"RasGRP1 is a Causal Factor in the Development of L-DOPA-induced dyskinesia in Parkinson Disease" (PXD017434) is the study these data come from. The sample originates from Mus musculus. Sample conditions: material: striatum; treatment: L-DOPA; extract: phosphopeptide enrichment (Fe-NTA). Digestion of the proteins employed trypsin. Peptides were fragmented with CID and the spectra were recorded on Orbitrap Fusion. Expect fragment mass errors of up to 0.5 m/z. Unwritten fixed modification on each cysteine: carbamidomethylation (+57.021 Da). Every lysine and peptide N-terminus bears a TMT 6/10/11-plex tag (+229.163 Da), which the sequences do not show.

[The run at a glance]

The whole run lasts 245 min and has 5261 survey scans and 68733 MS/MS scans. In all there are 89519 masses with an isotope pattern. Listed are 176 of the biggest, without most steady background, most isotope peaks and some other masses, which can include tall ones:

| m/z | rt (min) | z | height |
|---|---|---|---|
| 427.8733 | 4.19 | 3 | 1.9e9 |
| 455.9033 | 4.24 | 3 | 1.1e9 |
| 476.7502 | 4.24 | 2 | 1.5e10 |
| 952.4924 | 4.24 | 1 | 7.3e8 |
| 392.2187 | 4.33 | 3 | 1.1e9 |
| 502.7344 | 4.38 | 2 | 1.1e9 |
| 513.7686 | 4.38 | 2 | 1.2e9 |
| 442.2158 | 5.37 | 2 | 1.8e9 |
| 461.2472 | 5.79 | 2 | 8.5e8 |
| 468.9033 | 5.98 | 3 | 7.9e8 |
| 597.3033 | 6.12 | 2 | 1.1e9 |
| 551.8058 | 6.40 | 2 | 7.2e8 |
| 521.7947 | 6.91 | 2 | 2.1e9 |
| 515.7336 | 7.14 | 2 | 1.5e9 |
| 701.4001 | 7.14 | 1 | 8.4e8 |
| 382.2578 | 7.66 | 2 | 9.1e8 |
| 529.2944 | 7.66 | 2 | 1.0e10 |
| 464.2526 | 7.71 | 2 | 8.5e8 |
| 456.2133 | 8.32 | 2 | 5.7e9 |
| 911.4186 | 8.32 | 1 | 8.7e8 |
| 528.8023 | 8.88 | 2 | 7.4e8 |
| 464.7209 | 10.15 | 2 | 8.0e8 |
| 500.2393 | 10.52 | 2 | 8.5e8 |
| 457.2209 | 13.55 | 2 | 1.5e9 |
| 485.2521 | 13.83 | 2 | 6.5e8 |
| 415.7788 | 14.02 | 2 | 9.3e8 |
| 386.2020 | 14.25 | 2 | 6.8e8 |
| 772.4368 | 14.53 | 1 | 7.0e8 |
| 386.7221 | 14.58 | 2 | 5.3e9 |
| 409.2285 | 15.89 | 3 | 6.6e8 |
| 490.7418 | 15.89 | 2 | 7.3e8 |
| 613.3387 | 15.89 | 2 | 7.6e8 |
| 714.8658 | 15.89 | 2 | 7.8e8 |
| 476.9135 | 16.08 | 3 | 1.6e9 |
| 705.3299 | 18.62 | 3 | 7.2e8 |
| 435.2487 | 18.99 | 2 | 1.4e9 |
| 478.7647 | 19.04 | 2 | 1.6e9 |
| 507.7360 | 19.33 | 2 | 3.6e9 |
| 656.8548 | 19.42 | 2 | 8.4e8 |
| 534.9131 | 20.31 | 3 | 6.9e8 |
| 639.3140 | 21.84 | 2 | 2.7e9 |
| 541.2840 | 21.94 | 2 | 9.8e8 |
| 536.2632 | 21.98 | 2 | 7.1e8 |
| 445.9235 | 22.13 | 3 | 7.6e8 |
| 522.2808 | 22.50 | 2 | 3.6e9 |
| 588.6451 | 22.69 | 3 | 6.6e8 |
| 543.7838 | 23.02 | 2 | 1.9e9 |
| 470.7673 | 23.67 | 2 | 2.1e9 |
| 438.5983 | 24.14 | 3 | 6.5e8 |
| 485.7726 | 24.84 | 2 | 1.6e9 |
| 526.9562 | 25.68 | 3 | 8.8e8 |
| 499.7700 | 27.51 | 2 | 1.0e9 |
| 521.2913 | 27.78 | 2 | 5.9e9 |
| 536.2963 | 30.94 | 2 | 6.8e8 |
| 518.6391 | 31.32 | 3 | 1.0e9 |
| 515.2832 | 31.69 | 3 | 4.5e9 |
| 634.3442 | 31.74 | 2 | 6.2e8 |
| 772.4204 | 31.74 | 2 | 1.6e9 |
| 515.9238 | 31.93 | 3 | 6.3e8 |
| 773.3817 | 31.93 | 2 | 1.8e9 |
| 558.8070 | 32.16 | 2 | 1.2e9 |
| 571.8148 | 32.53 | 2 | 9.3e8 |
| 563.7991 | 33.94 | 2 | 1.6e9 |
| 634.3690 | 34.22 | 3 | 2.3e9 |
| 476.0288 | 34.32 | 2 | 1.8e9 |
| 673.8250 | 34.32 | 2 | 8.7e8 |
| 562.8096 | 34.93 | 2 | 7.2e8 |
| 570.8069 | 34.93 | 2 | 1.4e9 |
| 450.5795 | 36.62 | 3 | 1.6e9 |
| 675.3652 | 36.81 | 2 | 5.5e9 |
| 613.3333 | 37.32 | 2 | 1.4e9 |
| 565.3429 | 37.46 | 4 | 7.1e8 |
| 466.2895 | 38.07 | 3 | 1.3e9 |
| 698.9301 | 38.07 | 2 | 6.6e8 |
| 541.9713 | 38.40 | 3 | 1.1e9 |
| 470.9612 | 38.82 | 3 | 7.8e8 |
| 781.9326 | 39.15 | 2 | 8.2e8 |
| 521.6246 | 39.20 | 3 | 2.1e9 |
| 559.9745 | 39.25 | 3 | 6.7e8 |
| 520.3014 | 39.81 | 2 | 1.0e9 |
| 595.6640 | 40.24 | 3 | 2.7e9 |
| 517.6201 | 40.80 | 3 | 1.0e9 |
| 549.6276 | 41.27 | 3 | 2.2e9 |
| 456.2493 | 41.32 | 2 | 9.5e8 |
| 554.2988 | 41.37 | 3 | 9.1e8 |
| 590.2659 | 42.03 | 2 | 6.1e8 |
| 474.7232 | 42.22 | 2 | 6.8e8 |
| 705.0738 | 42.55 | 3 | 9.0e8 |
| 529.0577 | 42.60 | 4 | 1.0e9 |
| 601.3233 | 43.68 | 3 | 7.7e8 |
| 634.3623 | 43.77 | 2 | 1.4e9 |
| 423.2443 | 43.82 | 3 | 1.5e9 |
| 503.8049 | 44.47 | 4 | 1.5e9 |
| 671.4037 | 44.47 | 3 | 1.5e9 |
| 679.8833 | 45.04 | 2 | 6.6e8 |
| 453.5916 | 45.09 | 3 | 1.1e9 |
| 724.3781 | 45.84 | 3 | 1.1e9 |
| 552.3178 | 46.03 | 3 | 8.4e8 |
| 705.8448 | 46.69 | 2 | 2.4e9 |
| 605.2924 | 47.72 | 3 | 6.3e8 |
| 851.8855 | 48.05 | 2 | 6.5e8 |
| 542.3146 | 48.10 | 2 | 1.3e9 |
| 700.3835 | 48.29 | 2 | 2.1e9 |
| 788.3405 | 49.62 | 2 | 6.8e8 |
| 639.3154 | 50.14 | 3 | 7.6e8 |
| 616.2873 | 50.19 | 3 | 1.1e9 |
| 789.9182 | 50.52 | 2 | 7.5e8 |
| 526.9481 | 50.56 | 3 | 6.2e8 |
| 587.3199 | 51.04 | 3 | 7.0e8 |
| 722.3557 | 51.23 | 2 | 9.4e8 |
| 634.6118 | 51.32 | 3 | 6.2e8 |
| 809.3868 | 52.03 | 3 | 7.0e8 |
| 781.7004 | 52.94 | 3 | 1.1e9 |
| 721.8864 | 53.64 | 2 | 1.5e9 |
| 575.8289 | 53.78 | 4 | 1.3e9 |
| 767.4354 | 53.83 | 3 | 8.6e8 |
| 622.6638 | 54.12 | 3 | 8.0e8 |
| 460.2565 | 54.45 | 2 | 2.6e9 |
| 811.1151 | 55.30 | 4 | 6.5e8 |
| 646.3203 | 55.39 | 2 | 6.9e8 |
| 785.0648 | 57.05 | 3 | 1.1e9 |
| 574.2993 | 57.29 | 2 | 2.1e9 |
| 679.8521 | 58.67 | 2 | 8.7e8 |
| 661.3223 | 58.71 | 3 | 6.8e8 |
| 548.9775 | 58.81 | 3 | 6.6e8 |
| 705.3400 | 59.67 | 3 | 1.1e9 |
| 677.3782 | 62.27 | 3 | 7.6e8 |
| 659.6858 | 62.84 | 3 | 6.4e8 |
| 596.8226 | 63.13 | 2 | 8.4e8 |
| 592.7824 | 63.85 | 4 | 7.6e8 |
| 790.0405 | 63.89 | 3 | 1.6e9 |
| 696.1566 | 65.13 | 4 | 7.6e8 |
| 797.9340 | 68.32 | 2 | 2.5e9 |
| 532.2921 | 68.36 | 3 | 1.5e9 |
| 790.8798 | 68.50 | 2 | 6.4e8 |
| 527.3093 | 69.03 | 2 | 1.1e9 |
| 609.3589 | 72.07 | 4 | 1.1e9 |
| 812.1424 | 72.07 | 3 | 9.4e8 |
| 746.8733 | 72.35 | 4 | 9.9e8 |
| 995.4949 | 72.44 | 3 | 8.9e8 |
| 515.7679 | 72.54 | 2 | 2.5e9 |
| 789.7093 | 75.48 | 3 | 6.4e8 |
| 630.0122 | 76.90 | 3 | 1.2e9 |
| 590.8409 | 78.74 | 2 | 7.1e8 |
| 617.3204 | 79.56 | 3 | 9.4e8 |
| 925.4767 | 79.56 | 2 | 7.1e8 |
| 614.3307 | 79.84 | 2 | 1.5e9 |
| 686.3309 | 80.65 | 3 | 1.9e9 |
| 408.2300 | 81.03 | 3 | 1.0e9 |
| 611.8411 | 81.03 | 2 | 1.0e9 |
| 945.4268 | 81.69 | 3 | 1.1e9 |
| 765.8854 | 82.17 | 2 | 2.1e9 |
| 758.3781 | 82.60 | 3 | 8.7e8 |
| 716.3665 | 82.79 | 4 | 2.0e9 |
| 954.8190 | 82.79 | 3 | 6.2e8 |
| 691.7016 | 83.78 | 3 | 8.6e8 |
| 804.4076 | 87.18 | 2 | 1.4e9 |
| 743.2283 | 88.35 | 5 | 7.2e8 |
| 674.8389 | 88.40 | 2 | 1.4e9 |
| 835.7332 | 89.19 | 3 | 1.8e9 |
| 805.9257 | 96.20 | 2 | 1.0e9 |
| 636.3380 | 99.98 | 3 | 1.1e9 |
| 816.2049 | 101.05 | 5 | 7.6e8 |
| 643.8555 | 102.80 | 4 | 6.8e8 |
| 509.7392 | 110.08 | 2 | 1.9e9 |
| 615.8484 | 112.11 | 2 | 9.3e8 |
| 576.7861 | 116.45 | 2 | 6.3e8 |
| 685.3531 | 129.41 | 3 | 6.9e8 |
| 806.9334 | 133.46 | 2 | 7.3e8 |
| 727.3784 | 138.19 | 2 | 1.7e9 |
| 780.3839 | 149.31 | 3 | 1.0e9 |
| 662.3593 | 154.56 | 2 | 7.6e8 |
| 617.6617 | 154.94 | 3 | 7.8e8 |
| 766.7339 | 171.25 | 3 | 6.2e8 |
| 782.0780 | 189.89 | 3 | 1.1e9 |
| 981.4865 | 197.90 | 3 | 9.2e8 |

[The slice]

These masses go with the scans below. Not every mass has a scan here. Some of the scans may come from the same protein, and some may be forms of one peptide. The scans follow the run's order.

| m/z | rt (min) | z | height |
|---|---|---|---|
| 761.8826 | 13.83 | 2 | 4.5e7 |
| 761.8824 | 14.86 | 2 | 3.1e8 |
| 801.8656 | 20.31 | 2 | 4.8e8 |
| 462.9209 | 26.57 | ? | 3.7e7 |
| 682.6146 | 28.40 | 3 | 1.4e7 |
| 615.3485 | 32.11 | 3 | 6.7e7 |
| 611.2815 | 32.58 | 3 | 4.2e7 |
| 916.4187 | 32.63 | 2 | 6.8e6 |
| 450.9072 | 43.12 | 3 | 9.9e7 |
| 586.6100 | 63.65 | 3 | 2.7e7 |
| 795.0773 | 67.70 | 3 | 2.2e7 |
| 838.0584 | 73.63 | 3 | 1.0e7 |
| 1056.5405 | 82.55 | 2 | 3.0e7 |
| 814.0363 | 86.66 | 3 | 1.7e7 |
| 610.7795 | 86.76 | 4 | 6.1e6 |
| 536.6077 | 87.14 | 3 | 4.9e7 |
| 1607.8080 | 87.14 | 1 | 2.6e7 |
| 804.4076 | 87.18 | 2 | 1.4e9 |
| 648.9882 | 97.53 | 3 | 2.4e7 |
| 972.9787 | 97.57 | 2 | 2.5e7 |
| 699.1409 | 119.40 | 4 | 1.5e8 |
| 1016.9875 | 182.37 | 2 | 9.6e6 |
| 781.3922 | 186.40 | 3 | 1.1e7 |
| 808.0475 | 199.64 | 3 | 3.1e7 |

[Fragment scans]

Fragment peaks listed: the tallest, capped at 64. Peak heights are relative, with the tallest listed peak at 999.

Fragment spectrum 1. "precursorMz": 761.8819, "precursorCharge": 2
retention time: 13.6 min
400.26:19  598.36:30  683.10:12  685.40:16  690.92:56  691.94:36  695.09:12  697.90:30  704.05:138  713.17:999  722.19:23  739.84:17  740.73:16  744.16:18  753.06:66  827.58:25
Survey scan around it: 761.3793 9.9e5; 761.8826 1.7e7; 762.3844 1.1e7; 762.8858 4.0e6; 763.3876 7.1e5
Putative peptide: RS(ph)PTSSPTPQR
Probability correct: 55%
Next best: RSPTS(ph)SPTPQR, 15%; RSPTSS(ph)PTPQR, 10%; RSPT(ph)SSPTPQR, 5%
Assigned peaks for the leading candidate:
  400.26 y3
  598.36 y5
  713.17 precursor-98^2+
  753.06 precursor-18^2+
  827.58 b6-98

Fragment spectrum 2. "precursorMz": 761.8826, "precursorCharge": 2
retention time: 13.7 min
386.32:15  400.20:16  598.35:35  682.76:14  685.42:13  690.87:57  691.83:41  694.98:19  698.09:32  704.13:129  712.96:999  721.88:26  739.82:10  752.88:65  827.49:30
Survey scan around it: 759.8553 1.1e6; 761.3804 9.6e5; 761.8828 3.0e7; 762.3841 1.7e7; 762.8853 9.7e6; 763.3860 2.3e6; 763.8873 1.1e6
Putative peptide: RS(ph)PTSSPTPQR
Probability correct: 60%
Next best: RSPTS(ph)SPTPQR, 15%; RSPTSS(ph)PTPQR, 10%; RSPT(ph)SSPTPQR, 5%
Assigned peaks for the leading candidate:
  386.32 b1
  400.20 y3
  598.35 y5
  712.96 precursor-98^2+
  752.88 precursor-18^2+
  827.49 b6-98

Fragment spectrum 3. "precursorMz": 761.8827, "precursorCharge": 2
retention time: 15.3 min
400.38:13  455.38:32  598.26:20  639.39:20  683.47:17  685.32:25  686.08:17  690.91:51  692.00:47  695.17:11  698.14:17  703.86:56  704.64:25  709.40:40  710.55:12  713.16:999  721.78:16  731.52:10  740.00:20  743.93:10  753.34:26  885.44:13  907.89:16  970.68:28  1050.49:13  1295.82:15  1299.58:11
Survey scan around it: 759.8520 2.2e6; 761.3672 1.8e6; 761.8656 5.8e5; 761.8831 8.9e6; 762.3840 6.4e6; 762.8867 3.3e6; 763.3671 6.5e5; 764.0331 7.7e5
Putative peptide: RS(ph)PTSSPTPQR
Probability correct: 70%
Next best: RSPTS(ph)SPTPQR, 10%; RSPT(ph)SSPTPQR, 5%; anything else, 15%
Assigned peaks for the leading candidate:
  455.38 b2-98
  685.32 y6
  713.16 precursor-98^2+
  970.68 y9

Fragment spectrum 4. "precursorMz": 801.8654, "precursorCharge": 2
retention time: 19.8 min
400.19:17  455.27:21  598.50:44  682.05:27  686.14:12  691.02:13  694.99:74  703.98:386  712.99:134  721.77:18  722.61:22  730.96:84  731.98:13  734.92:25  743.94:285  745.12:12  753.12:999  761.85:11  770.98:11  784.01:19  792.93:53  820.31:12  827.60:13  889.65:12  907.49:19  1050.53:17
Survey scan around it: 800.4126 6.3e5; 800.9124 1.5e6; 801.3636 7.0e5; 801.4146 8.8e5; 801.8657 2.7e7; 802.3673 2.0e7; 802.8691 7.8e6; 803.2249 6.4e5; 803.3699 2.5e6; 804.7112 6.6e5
Putative peptide: RS(ph)PTSS(ph)PTPQR
Probability correct: 45%
Next best: RS(ph)PTS(ph)SPTPQR, 20%; RS(ph)PTSSPT(ph)PQR, 10%; RS(ph)PT(ph)SSPTPQR, 10%; anything else, 15%
Assigned peaks for the leading candidate:
  455.27 b2-98
  598.50 y5
  753.12 precursor-98^2+
  792.93 precursor-18^2+
  907.49 b6-98

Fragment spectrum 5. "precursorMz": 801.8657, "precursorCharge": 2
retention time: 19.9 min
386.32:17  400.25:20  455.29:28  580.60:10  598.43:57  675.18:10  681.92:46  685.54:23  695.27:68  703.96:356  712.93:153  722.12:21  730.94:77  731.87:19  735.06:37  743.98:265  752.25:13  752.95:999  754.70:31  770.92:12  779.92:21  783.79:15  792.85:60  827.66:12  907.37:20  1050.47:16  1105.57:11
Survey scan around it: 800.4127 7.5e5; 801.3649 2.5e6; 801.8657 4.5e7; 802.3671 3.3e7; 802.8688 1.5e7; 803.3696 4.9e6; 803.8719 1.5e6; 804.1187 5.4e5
Putative peptide: RS(ph)PTSS(ph)PTPQR
Probability correct: 50%
Next best: RS(ph)PTS(ph)SPTPQR, 25%; RS(ph)PTSSPT(ph)PQR, 10%; RS(ph)PT(ph)SSPTPQR, 10%
Assigned peaks for the leading candidate:
  386.32 b1
  400.25 y3
  455.29 b2-98
  598.43 y5
  752.95 precursor-98^2+
  792.85 precursor-18^2+
  907.37 b6-98
  1105.57 b8-98

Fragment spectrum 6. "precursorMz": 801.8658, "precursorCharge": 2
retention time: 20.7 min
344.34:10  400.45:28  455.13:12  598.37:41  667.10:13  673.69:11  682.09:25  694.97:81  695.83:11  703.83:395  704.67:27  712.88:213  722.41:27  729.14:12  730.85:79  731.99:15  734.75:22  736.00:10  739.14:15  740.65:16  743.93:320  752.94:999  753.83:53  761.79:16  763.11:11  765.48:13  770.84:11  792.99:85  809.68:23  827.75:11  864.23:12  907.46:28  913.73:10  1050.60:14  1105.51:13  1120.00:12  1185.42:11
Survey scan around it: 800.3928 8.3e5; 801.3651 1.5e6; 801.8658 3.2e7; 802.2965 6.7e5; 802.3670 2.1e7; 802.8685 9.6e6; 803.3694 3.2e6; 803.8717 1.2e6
Putative peptide: RS(ph)PTSS(ph)PTPQR
Probability correct: 75%
Next best: RS(ph)PTSSPT(ph)PQR, 5%; anything else, 20%
Assigned peaks for the leading candidate:
  400.45 y3
  598.37 y5
  740.65 b5-98
  752.94 precursor-98^2+
  792.99 precursor-18^2+
  907.46 b6-98

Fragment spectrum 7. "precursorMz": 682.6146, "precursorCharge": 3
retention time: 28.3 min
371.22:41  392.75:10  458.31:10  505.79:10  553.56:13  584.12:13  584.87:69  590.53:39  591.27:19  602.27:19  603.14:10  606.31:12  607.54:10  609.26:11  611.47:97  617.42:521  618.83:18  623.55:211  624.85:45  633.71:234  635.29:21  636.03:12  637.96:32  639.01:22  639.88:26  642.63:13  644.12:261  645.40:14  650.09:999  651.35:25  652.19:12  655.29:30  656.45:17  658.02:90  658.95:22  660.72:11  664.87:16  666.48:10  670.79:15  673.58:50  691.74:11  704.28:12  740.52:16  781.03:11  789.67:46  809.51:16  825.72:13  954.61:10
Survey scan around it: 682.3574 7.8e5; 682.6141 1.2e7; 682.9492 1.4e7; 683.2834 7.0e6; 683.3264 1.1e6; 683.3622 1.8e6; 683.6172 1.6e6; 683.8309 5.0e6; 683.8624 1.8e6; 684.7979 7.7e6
Putative peptide: unidentified

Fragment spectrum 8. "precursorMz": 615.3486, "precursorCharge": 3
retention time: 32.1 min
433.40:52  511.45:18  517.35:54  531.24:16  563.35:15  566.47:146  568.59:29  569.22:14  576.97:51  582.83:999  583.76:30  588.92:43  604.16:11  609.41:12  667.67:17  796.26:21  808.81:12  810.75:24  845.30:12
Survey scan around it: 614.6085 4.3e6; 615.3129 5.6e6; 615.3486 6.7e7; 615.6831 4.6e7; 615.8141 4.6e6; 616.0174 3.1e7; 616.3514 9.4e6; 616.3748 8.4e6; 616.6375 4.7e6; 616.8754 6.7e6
Putative peptide: unassigned

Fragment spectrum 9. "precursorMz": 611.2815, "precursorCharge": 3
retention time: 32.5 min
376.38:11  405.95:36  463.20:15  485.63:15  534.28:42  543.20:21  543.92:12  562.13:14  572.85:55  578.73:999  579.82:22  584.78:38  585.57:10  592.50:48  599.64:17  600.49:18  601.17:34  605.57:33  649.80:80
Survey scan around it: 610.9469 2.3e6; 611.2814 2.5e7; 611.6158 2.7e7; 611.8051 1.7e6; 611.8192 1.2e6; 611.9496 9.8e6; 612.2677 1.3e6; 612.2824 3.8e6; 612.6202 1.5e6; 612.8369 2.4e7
Putative peptide: ERPES(ph)CDDASK
Probability correct: 99%
Assigned peaks:
  405.95 b5-98^2+
  534.28 y3
  543.20 b7-98^2+
  578.73 precursor-98^3+
  592.50 b7^2+
  601.17 b8-98^2+
  649.80 b8^2+

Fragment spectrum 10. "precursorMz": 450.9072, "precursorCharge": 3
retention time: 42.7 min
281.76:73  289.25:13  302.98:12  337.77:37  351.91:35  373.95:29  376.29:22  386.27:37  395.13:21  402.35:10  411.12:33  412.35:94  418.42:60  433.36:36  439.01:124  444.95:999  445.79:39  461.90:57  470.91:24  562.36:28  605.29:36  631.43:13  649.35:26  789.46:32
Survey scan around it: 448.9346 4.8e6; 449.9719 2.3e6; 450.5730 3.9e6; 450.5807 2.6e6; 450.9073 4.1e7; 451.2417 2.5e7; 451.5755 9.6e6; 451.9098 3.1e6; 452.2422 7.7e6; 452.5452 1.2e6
Putative peptide: no peptide assigned

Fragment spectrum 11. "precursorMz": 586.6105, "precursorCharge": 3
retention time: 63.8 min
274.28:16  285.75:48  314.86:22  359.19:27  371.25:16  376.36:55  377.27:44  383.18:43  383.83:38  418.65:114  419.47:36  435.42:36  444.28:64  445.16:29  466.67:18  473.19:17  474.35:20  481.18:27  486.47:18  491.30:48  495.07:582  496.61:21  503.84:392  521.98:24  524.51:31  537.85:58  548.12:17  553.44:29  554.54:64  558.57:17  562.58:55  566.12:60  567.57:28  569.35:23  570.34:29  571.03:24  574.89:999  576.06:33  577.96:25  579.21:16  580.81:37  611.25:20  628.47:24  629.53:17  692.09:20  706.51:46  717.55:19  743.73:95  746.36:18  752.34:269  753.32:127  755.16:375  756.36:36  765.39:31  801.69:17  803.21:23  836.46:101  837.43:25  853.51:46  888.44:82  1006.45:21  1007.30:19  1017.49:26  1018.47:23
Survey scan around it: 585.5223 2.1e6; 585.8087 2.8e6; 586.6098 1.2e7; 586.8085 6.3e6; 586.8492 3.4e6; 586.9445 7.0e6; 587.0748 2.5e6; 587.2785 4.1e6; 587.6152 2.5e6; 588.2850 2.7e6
Putative peptide: DTASLSTTPSES(ph)PR
Probability correct: 70%
Next best: DTASLSTTPS(ph)ESPR, 20%
Assigned peaks for the leading candidate:
  418.65 y7-17^2+ or y7-18^2+
  495.07 b8-18^2+
  503.84 b8^2+
  577.96 y10^2+
  743.73 b12^2+ or b13-98^2+
  752.34 y6
  753.32 y6 isotope
  836.46 y7-17
  837.43 y7-17 isotope
  853.51 y7
  1006.45 b8

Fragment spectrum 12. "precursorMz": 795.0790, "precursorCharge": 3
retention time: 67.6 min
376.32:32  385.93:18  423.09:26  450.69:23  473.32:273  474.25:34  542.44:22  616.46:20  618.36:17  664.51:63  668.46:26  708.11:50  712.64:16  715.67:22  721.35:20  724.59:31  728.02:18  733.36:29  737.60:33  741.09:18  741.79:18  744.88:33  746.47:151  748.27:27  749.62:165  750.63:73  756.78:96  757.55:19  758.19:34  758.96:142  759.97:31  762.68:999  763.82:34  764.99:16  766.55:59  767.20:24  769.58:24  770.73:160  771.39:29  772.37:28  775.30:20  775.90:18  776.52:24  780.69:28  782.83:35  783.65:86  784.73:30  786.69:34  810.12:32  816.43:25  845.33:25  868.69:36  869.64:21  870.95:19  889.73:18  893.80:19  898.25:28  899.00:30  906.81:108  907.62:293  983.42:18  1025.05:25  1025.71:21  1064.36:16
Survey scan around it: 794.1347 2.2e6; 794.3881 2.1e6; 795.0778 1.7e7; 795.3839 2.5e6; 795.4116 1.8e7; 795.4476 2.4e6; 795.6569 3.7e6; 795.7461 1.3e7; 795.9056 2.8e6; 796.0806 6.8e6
Putative peptide: EKEPGEQASTPMS(ph)PK
Probability correct: 95%
Assigned peaks:
  376.32 y1
  473.32 y2
  474.25 y2 isotope
  542.44 y3-98
  664.51 b8^2+
  708.11 b9^2+
  749.62 b10-18^2+
  762.68 precursor-98^3+
  771.39 y4
  906.81 b13-98^2+

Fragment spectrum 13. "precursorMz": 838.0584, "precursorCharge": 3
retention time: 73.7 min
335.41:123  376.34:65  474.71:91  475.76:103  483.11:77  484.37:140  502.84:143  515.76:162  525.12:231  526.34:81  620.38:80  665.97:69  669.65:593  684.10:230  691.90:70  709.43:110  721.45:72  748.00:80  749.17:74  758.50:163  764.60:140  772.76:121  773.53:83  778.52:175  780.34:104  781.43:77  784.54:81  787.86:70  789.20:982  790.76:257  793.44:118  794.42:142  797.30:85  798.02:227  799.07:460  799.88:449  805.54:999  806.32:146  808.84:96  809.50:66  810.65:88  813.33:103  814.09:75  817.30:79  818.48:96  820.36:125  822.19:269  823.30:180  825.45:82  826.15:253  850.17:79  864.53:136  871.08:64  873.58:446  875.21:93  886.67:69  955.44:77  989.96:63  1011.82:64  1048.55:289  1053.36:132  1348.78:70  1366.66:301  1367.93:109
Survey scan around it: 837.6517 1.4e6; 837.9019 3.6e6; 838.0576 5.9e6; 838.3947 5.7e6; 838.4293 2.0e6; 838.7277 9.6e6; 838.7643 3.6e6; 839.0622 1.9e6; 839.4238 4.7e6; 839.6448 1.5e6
Putative peptide: SRLT(ph)PTT(ph)PESSSTGTEDK
Probability correct: 50%
Next best: S(ph)RLTPTT(ph)PESSSTGTEDK, 25%; SRLT(ph)PT(ph)TPESSSTGTEDK, 5%; anything else, 20%
Assigned peaks for the leading candidate:
  335.41 b4-98^2+
  376.34 y1
  525.12 b7-98^2+
  620.38 y3
  669.65 b4-98
  684.10 y11^2+
  721.45 y4
  778.52 y5
  805.54 precursor-98^3+
  817.30 b12^2+
  864.53 b5
  873.58 y14^2+
  1048.55 b7-98
  1053.36 y8
  1348.78 y11-18
  1366.66 y11

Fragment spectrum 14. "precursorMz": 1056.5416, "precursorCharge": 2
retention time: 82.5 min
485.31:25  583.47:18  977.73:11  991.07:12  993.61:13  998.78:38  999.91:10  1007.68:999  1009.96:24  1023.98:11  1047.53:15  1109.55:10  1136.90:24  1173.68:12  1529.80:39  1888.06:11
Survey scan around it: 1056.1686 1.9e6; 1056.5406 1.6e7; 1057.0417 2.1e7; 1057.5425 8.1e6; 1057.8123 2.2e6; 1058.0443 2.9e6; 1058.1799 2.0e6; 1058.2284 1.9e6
Putative peptide: AKEEQELQDIQS(ph)R
Probability correct: 60%
Next best: anything else, 40%
Assigned peaks:
  485.31 y4-98
  1007.68 precursor-98^2+
  1173.68 b6
  1529.80 b9

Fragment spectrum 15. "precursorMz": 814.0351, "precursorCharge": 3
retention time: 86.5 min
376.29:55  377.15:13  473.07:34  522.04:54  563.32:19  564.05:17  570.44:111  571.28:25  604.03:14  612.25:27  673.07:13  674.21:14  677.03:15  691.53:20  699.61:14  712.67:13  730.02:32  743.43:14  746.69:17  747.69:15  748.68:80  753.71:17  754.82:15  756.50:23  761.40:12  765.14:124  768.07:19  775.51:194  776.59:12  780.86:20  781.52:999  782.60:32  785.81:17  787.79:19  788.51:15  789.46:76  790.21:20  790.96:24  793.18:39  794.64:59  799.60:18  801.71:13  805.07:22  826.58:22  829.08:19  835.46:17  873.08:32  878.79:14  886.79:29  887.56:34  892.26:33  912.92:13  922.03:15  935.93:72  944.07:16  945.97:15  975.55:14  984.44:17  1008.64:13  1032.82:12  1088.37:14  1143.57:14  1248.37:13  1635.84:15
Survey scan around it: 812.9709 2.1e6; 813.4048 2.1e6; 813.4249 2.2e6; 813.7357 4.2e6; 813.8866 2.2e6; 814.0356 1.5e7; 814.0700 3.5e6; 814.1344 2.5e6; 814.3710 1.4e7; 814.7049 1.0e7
Putative peptide: YGLQDS(ph)DEEEEEHPPK
Probability correct: 98%
Assigned peaks:
  376.29 y1
  377.15 y1 isotope
  570.44 y3
  571.28 y3 isotope
  612.25 y8^2+
  781.52 precursor-98^3+
  789.46 b5-17
  826.58 y12-98^2+
  886.79 b13-98^2+

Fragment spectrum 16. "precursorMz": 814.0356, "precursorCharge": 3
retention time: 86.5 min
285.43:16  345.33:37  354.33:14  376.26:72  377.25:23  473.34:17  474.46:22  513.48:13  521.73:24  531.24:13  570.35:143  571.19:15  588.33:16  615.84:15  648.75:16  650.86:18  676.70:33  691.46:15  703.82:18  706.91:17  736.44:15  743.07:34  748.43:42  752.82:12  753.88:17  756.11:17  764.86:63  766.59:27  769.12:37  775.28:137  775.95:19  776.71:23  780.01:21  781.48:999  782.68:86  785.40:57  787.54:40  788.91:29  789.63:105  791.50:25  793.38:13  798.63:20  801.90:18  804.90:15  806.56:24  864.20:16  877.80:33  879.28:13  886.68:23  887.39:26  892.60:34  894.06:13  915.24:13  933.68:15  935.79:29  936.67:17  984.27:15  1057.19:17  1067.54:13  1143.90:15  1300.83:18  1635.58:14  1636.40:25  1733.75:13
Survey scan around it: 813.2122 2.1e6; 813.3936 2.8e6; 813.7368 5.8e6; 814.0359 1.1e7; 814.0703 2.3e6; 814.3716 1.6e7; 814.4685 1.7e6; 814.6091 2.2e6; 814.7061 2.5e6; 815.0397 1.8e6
Putative peptide: YGLQDS(ph)DEEEEEHPPK
Probability correct: 90%
Assigned peaks:
  376.26 y1
  377.25 y1 isotope
  570.35 y3
  571.19 y3 isotope
  676.70 y9^2+
  769.12 y11-98^2+
  781.48 precursor-98^3+
  789.63 b5-17
  806.56 b5
  886.68 b13-98^2+
  1635.58 b12-98

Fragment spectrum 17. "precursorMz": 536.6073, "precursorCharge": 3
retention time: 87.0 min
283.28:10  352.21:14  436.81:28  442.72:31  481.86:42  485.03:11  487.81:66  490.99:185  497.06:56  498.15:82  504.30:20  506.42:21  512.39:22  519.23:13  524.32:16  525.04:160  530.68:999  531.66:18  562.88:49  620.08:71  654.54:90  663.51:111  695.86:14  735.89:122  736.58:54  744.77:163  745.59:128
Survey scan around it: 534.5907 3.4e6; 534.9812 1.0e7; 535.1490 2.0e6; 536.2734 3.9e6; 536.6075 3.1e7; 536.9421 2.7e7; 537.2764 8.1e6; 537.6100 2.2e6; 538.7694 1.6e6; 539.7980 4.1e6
Putative peptide: S(ph)KEQLNSYT
Probability correct: 85%
Next best: SKEQLNS(ph)YT, 10%
Assigned peaks for the leading candidate:
  506.42 b4^2+
  530.68 precursor-18^3+
  562.88 b5^2+
  620.08 b6^2+
  654.54 b7-18^2+
  663.51 b7^2+
  735.89 b8-18^2+
  744.77 b8^2+

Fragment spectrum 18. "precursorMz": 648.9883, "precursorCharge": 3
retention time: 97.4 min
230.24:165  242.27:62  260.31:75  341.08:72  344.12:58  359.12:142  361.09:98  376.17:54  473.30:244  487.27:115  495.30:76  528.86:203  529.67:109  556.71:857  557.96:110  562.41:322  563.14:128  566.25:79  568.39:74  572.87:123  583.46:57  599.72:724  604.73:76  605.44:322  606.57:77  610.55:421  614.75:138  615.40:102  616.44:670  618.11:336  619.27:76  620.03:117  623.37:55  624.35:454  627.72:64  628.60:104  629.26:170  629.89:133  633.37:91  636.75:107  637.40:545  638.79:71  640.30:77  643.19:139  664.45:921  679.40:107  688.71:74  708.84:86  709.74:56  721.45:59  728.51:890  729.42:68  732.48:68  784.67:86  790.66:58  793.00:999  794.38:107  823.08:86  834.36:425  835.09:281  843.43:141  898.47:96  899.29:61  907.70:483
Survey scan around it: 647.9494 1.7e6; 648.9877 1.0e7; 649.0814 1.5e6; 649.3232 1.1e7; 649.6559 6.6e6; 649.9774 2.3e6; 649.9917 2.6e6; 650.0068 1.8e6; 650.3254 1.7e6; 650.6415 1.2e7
Putative peptide: MNS(ph)KDNVQETQI
Probability correct: 98%
Assigned peaks:
  260.31 y2
  344.12 y3-17
  361.09 y3 or b1
  473.30 y4-17
  614.75 b6^2+
  616.44 precursor-98^3+
  618.11 y5
  619.27 y5 isotope
  643.19 precursor-18^3+
  664.45 b7^2+
  679.40 b8-98^2+
  728.51 b8^2+
  793.00 y11^2+ or b9^2+
  794.38 b10-98^2+
  843.43 b10^2+
  898.47 b11-18^2+
  907.70 b11^2+

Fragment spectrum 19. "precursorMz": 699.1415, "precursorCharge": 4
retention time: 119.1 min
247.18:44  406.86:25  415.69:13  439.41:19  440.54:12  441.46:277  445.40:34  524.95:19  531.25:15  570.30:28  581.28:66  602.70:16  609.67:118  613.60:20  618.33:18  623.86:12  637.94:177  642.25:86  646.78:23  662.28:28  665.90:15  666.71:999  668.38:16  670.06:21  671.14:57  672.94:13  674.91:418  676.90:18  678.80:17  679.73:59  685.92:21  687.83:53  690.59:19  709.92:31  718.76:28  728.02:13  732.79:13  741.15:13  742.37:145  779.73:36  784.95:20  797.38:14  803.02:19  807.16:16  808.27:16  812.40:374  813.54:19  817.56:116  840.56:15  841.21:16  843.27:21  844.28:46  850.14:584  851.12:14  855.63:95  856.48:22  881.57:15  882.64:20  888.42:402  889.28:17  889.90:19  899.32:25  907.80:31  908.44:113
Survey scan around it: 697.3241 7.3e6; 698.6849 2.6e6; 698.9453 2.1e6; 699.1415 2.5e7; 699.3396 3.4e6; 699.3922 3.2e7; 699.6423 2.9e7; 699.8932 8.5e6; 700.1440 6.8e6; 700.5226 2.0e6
Putative peptide: KGPAS(ph)PTRPAAPRPTEAPLLDL
Probability correct: 75%
Next best: KGPASPTRPAAPRPT(ph)EAPLLDL, 15%; KGPASPT(ph)RPAAPRPTEAPLLDL, 10%
Assigned peaks for the leading candidate:
  247.18 y2
  406.86 b4^2+
  441.46 b5-98^2+
  570.30 y5
  609.67 b13^3+
  637.94 y12-18^2+
  646.78 y12^2+
  674.91 precursor-98^4+
  742.37 b17^3+ or b10-18^2+
  812.40 b4 or b19^3+
  817.56 b20-98^3+
  850.14 b20^3+
  855.63 b21-98^3+
  888.42 b21^3+
  908.44 y17^2+

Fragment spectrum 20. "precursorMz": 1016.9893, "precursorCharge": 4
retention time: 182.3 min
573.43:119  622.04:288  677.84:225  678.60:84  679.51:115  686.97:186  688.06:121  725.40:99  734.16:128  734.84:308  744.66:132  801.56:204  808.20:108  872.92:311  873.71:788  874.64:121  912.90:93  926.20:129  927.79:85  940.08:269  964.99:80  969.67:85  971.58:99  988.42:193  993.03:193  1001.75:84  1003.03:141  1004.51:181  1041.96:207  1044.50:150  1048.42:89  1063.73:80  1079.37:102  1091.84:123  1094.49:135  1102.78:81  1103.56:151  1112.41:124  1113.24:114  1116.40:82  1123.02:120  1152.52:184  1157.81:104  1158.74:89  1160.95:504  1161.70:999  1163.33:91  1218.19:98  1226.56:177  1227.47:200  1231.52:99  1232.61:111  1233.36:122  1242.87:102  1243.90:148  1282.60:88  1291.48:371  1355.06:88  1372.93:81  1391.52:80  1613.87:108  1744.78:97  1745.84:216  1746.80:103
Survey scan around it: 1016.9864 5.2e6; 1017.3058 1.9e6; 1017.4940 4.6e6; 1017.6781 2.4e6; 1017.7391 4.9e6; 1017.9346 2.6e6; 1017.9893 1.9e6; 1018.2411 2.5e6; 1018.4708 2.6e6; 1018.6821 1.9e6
Putative peptide: EVDPSTGELQSLQMPESEGPS(ph)SLDPSQEGPTGLK
Probability correct: 40%
Next best: EVDPSTGELQSLQMPESEGPSS(ph)LDPSQEGPTGLK, 35%; EVDPSTGELQSLQMPES(ph)EGPSSLDPSQEGPTGLK, 10%; anything else, 15%
Assigned peaks for the leading candidate:
  573.43 b3
  622.04 y10^2+
  679.51 y11^2+
  744.66 y5
  801.56 y6
  872.92 b14^2+
  940.08 y16^2+
  1004.51 y17^2+
  1044.50 b8
  1048.42 y18^2+
  1063.73 y19-98^2+
  1094.49 b18^2+
  1112.41 y19^2+ or y20-98^2+
  1123.02 b19^2+
  1157.81 b9
  1158.74 b9 isotope
  1160.95 y20^2+
  1226.56 y21^2+
  1242.87 y10
  1613.87 b13
  1744.78 b14

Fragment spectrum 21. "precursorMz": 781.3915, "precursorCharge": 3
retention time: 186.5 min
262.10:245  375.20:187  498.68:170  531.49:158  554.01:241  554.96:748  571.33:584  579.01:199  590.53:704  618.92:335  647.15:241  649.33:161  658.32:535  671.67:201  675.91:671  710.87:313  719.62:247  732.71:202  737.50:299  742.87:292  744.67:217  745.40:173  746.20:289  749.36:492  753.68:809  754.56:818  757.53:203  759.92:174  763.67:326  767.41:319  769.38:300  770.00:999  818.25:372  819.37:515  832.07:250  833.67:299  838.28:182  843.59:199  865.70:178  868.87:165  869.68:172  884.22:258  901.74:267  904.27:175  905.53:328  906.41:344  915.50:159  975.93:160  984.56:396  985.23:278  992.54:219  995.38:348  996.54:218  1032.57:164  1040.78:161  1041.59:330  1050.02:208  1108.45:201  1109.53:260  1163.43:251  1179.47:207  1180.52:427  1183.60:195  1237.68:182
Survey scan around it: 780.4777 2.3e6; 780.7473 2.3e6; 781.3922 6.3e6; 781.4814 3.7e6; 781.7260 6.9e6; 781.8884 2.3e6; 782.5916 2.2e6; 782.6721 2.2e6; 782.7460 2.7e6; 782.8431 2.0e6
Putative peptide: SGS(ph)IVELLAGGGSSCSPVLSR
Probability correct: 70%
Next best: S(ph)GSIVELLAGGGSSCSPVLSR, 25%
Assigned peaks for the leading candidate:
  262.10 y2
  375.20 y3
  554.01 y11^2+
  571.33 y5
  618.92 b10^2+
  647.15 b11^2+
  658.32 y6
  675.91 b12^2+
  719.62 b13^2+
  818.25 y7
  901.74 y18^2+
  905.53 y8
  984.56 b18^2+
  985.23 y19^2+
  992.54 y9
  995.38 b7
  996.54 b7 isotope
  1108.45 b8
  1163.43 y12
  1179.47 b9

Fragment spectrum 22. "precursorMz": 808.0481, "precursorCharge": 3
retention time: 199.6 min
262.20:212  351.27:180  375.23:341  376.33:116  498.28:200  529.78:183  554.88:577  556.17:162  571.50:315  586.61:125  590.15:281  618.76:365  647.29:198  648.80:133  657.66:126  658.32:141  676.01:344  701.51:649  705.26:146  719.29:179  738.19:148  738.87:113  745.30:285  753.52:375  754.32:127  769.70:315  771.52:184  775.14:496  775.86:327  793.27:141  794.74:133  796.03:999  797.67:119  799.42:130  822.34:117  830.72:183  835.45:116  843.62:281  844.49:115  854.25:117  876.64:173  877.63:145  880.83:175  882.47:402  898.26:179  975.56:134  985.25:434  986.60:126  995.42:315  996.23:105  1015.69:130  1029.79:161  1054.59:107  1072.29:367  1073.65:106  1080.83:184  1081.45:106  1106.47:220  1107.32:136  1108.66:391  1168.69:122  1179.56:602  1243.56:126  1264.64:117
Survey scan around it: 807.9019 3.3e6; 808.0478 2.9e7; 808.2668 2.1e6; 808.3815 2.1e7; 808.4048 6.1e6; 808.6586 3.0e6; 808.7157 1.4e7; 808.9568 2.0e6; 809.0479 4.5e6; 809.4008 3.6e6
Putative peptide: S(ph)GSIVELLAGGGSSCS(ph)PVLSR
Probability correct: 65%
Next best: SGS(ph)IVELLAGGGSSCS(ph)PVLSR, 25%
Assigned peaks for the leading candidate:
  262.20 y2
  375.23 y3
  376.33 y3 isotope
  571.50 y5
  618.76 b10^2+
  647.29 b11^2+
  657.66 y13^2+
  676.01 b12^2+
  719.29 b13^2+
  738.19 y6
  753.52 b5
  754.32 b5 isotope
  775.14 precursor-98^3+
  835.45 y16^2+
  882.47 b6
  898.26 y7
  985.25 y19^2+ or y8
  995.42 b7
  996.23 b7 isotope
  1015.69 b18-18^2+
  1072.29 y9 or b19-18^2+
  1108.66 b8
  1179.56 b9
  1243.56 y12

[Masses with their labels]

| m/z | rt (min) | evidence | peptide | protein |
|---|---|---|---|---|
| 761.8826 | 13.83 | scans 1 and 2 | RS(ph)PTSSPTPQR (site uncertain) | Dnm1 (or a close relative) |
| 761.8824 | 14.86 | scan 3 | RS(ph)PTSSPTPQR (site uncertain) | Dnm1 (or a close relative) |
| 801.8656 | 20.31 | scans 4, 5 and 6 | RS(ph)PTSS(ph)PTPQR (site uncertain) | Dnm1 (or a close relative) |
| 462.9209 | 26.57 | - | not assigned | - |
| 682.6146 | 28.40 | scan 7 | not assigned | - |
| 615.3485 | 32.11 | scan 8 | not assigned | - |
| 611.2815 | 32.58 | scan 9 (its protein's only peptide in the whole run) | ERPES(ph)CDDASK | Nav1 (rests on one peptide) |
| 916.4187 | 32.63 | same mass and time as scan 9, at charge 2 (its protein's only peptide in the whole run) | ERPES(ph)CDDASK | Nav1 (rests on one peptide) |
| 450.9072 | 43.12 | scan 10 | not assigned | - |
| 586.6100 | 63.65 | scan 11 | DTASLSTTPSES(ph)PR (site uncertain) | Gphn |
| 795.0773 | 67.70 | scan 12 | EKEPGEQASTPMS(ph)PK | Htt |
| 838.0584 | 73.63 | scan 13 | SRLT(ph)PTT(ph)PESSSTGTEDK (uncertain) | Sqstm1, if the peptide is right |
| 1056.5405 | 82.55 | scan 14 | AKEEQELQDIQS(ph)R (uncertain) | Gpm6b, if the peptide is right |
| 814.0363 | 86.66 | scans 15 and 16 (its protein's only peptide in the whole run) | YGLQDS(ph)DEEEEEHPPK | Nup98 (rests on one peptide) |
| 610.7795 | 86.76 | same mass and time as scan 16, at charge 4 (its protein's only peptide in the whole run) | YGLQDS(ph)DEEEEEHPPK | Nup98 (rests on one peptide) |
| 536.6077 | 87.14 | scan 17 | S(ph)KEQLNSYT (site uncertain) | Gpm6b |
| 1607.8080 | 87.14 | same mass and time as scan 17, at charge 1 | S(ph)KEQLNSYT (site uncertain) | Gpm6b |
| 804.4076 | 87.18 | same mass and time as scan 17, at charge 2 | S(ph)KEQLNSYT (site uncertain) | Gpm6b |
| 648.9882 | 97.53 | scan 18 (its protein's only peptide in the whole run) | MNS(ph)KDNVQETQI | Lrrc4c (rests on one peptide) |
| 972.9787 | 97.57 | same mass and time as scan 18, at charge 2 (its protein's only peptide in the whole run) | MNS(ph)KDNVQETQI | Lrrc4c (rests on one peptide) |
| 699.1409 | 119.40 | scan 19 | KGPAS(ph)PTRPAAPRPTEAPLLDL (site uncertain) | Dnm1 |
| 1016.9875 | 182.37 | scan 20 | EVDPSTGELQSLQMPESEGPS(ph)SLDPSQEGPTGLK (site uncertain) | Sqstm1 |
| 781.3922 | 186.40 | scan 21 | SGS(ph)IVELLAGGGSSCSPVLSR (site uncertain) | Htt |
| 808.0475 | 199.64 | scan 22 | S(ph)GSIVELLAGGGSSCS(ph)PVLSR (site uncertain) | Htt |

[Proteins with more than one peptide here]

- Scans 1, 2, 3, 4, 5, 6 and 19: 2 peptides of Isoform 6 of Dynamin-1 (Dnm1, P39053-6). These scans cover residues 769-779 and 843-864 of its 864 residues. 1 of the peptides could also come from a close relative.
- Scans 12, 21 and 22: 2 peptides of Huntingtin (Htt, P42859). These scans cover residues 396-416 and 1167-1181 of its 3119 residues.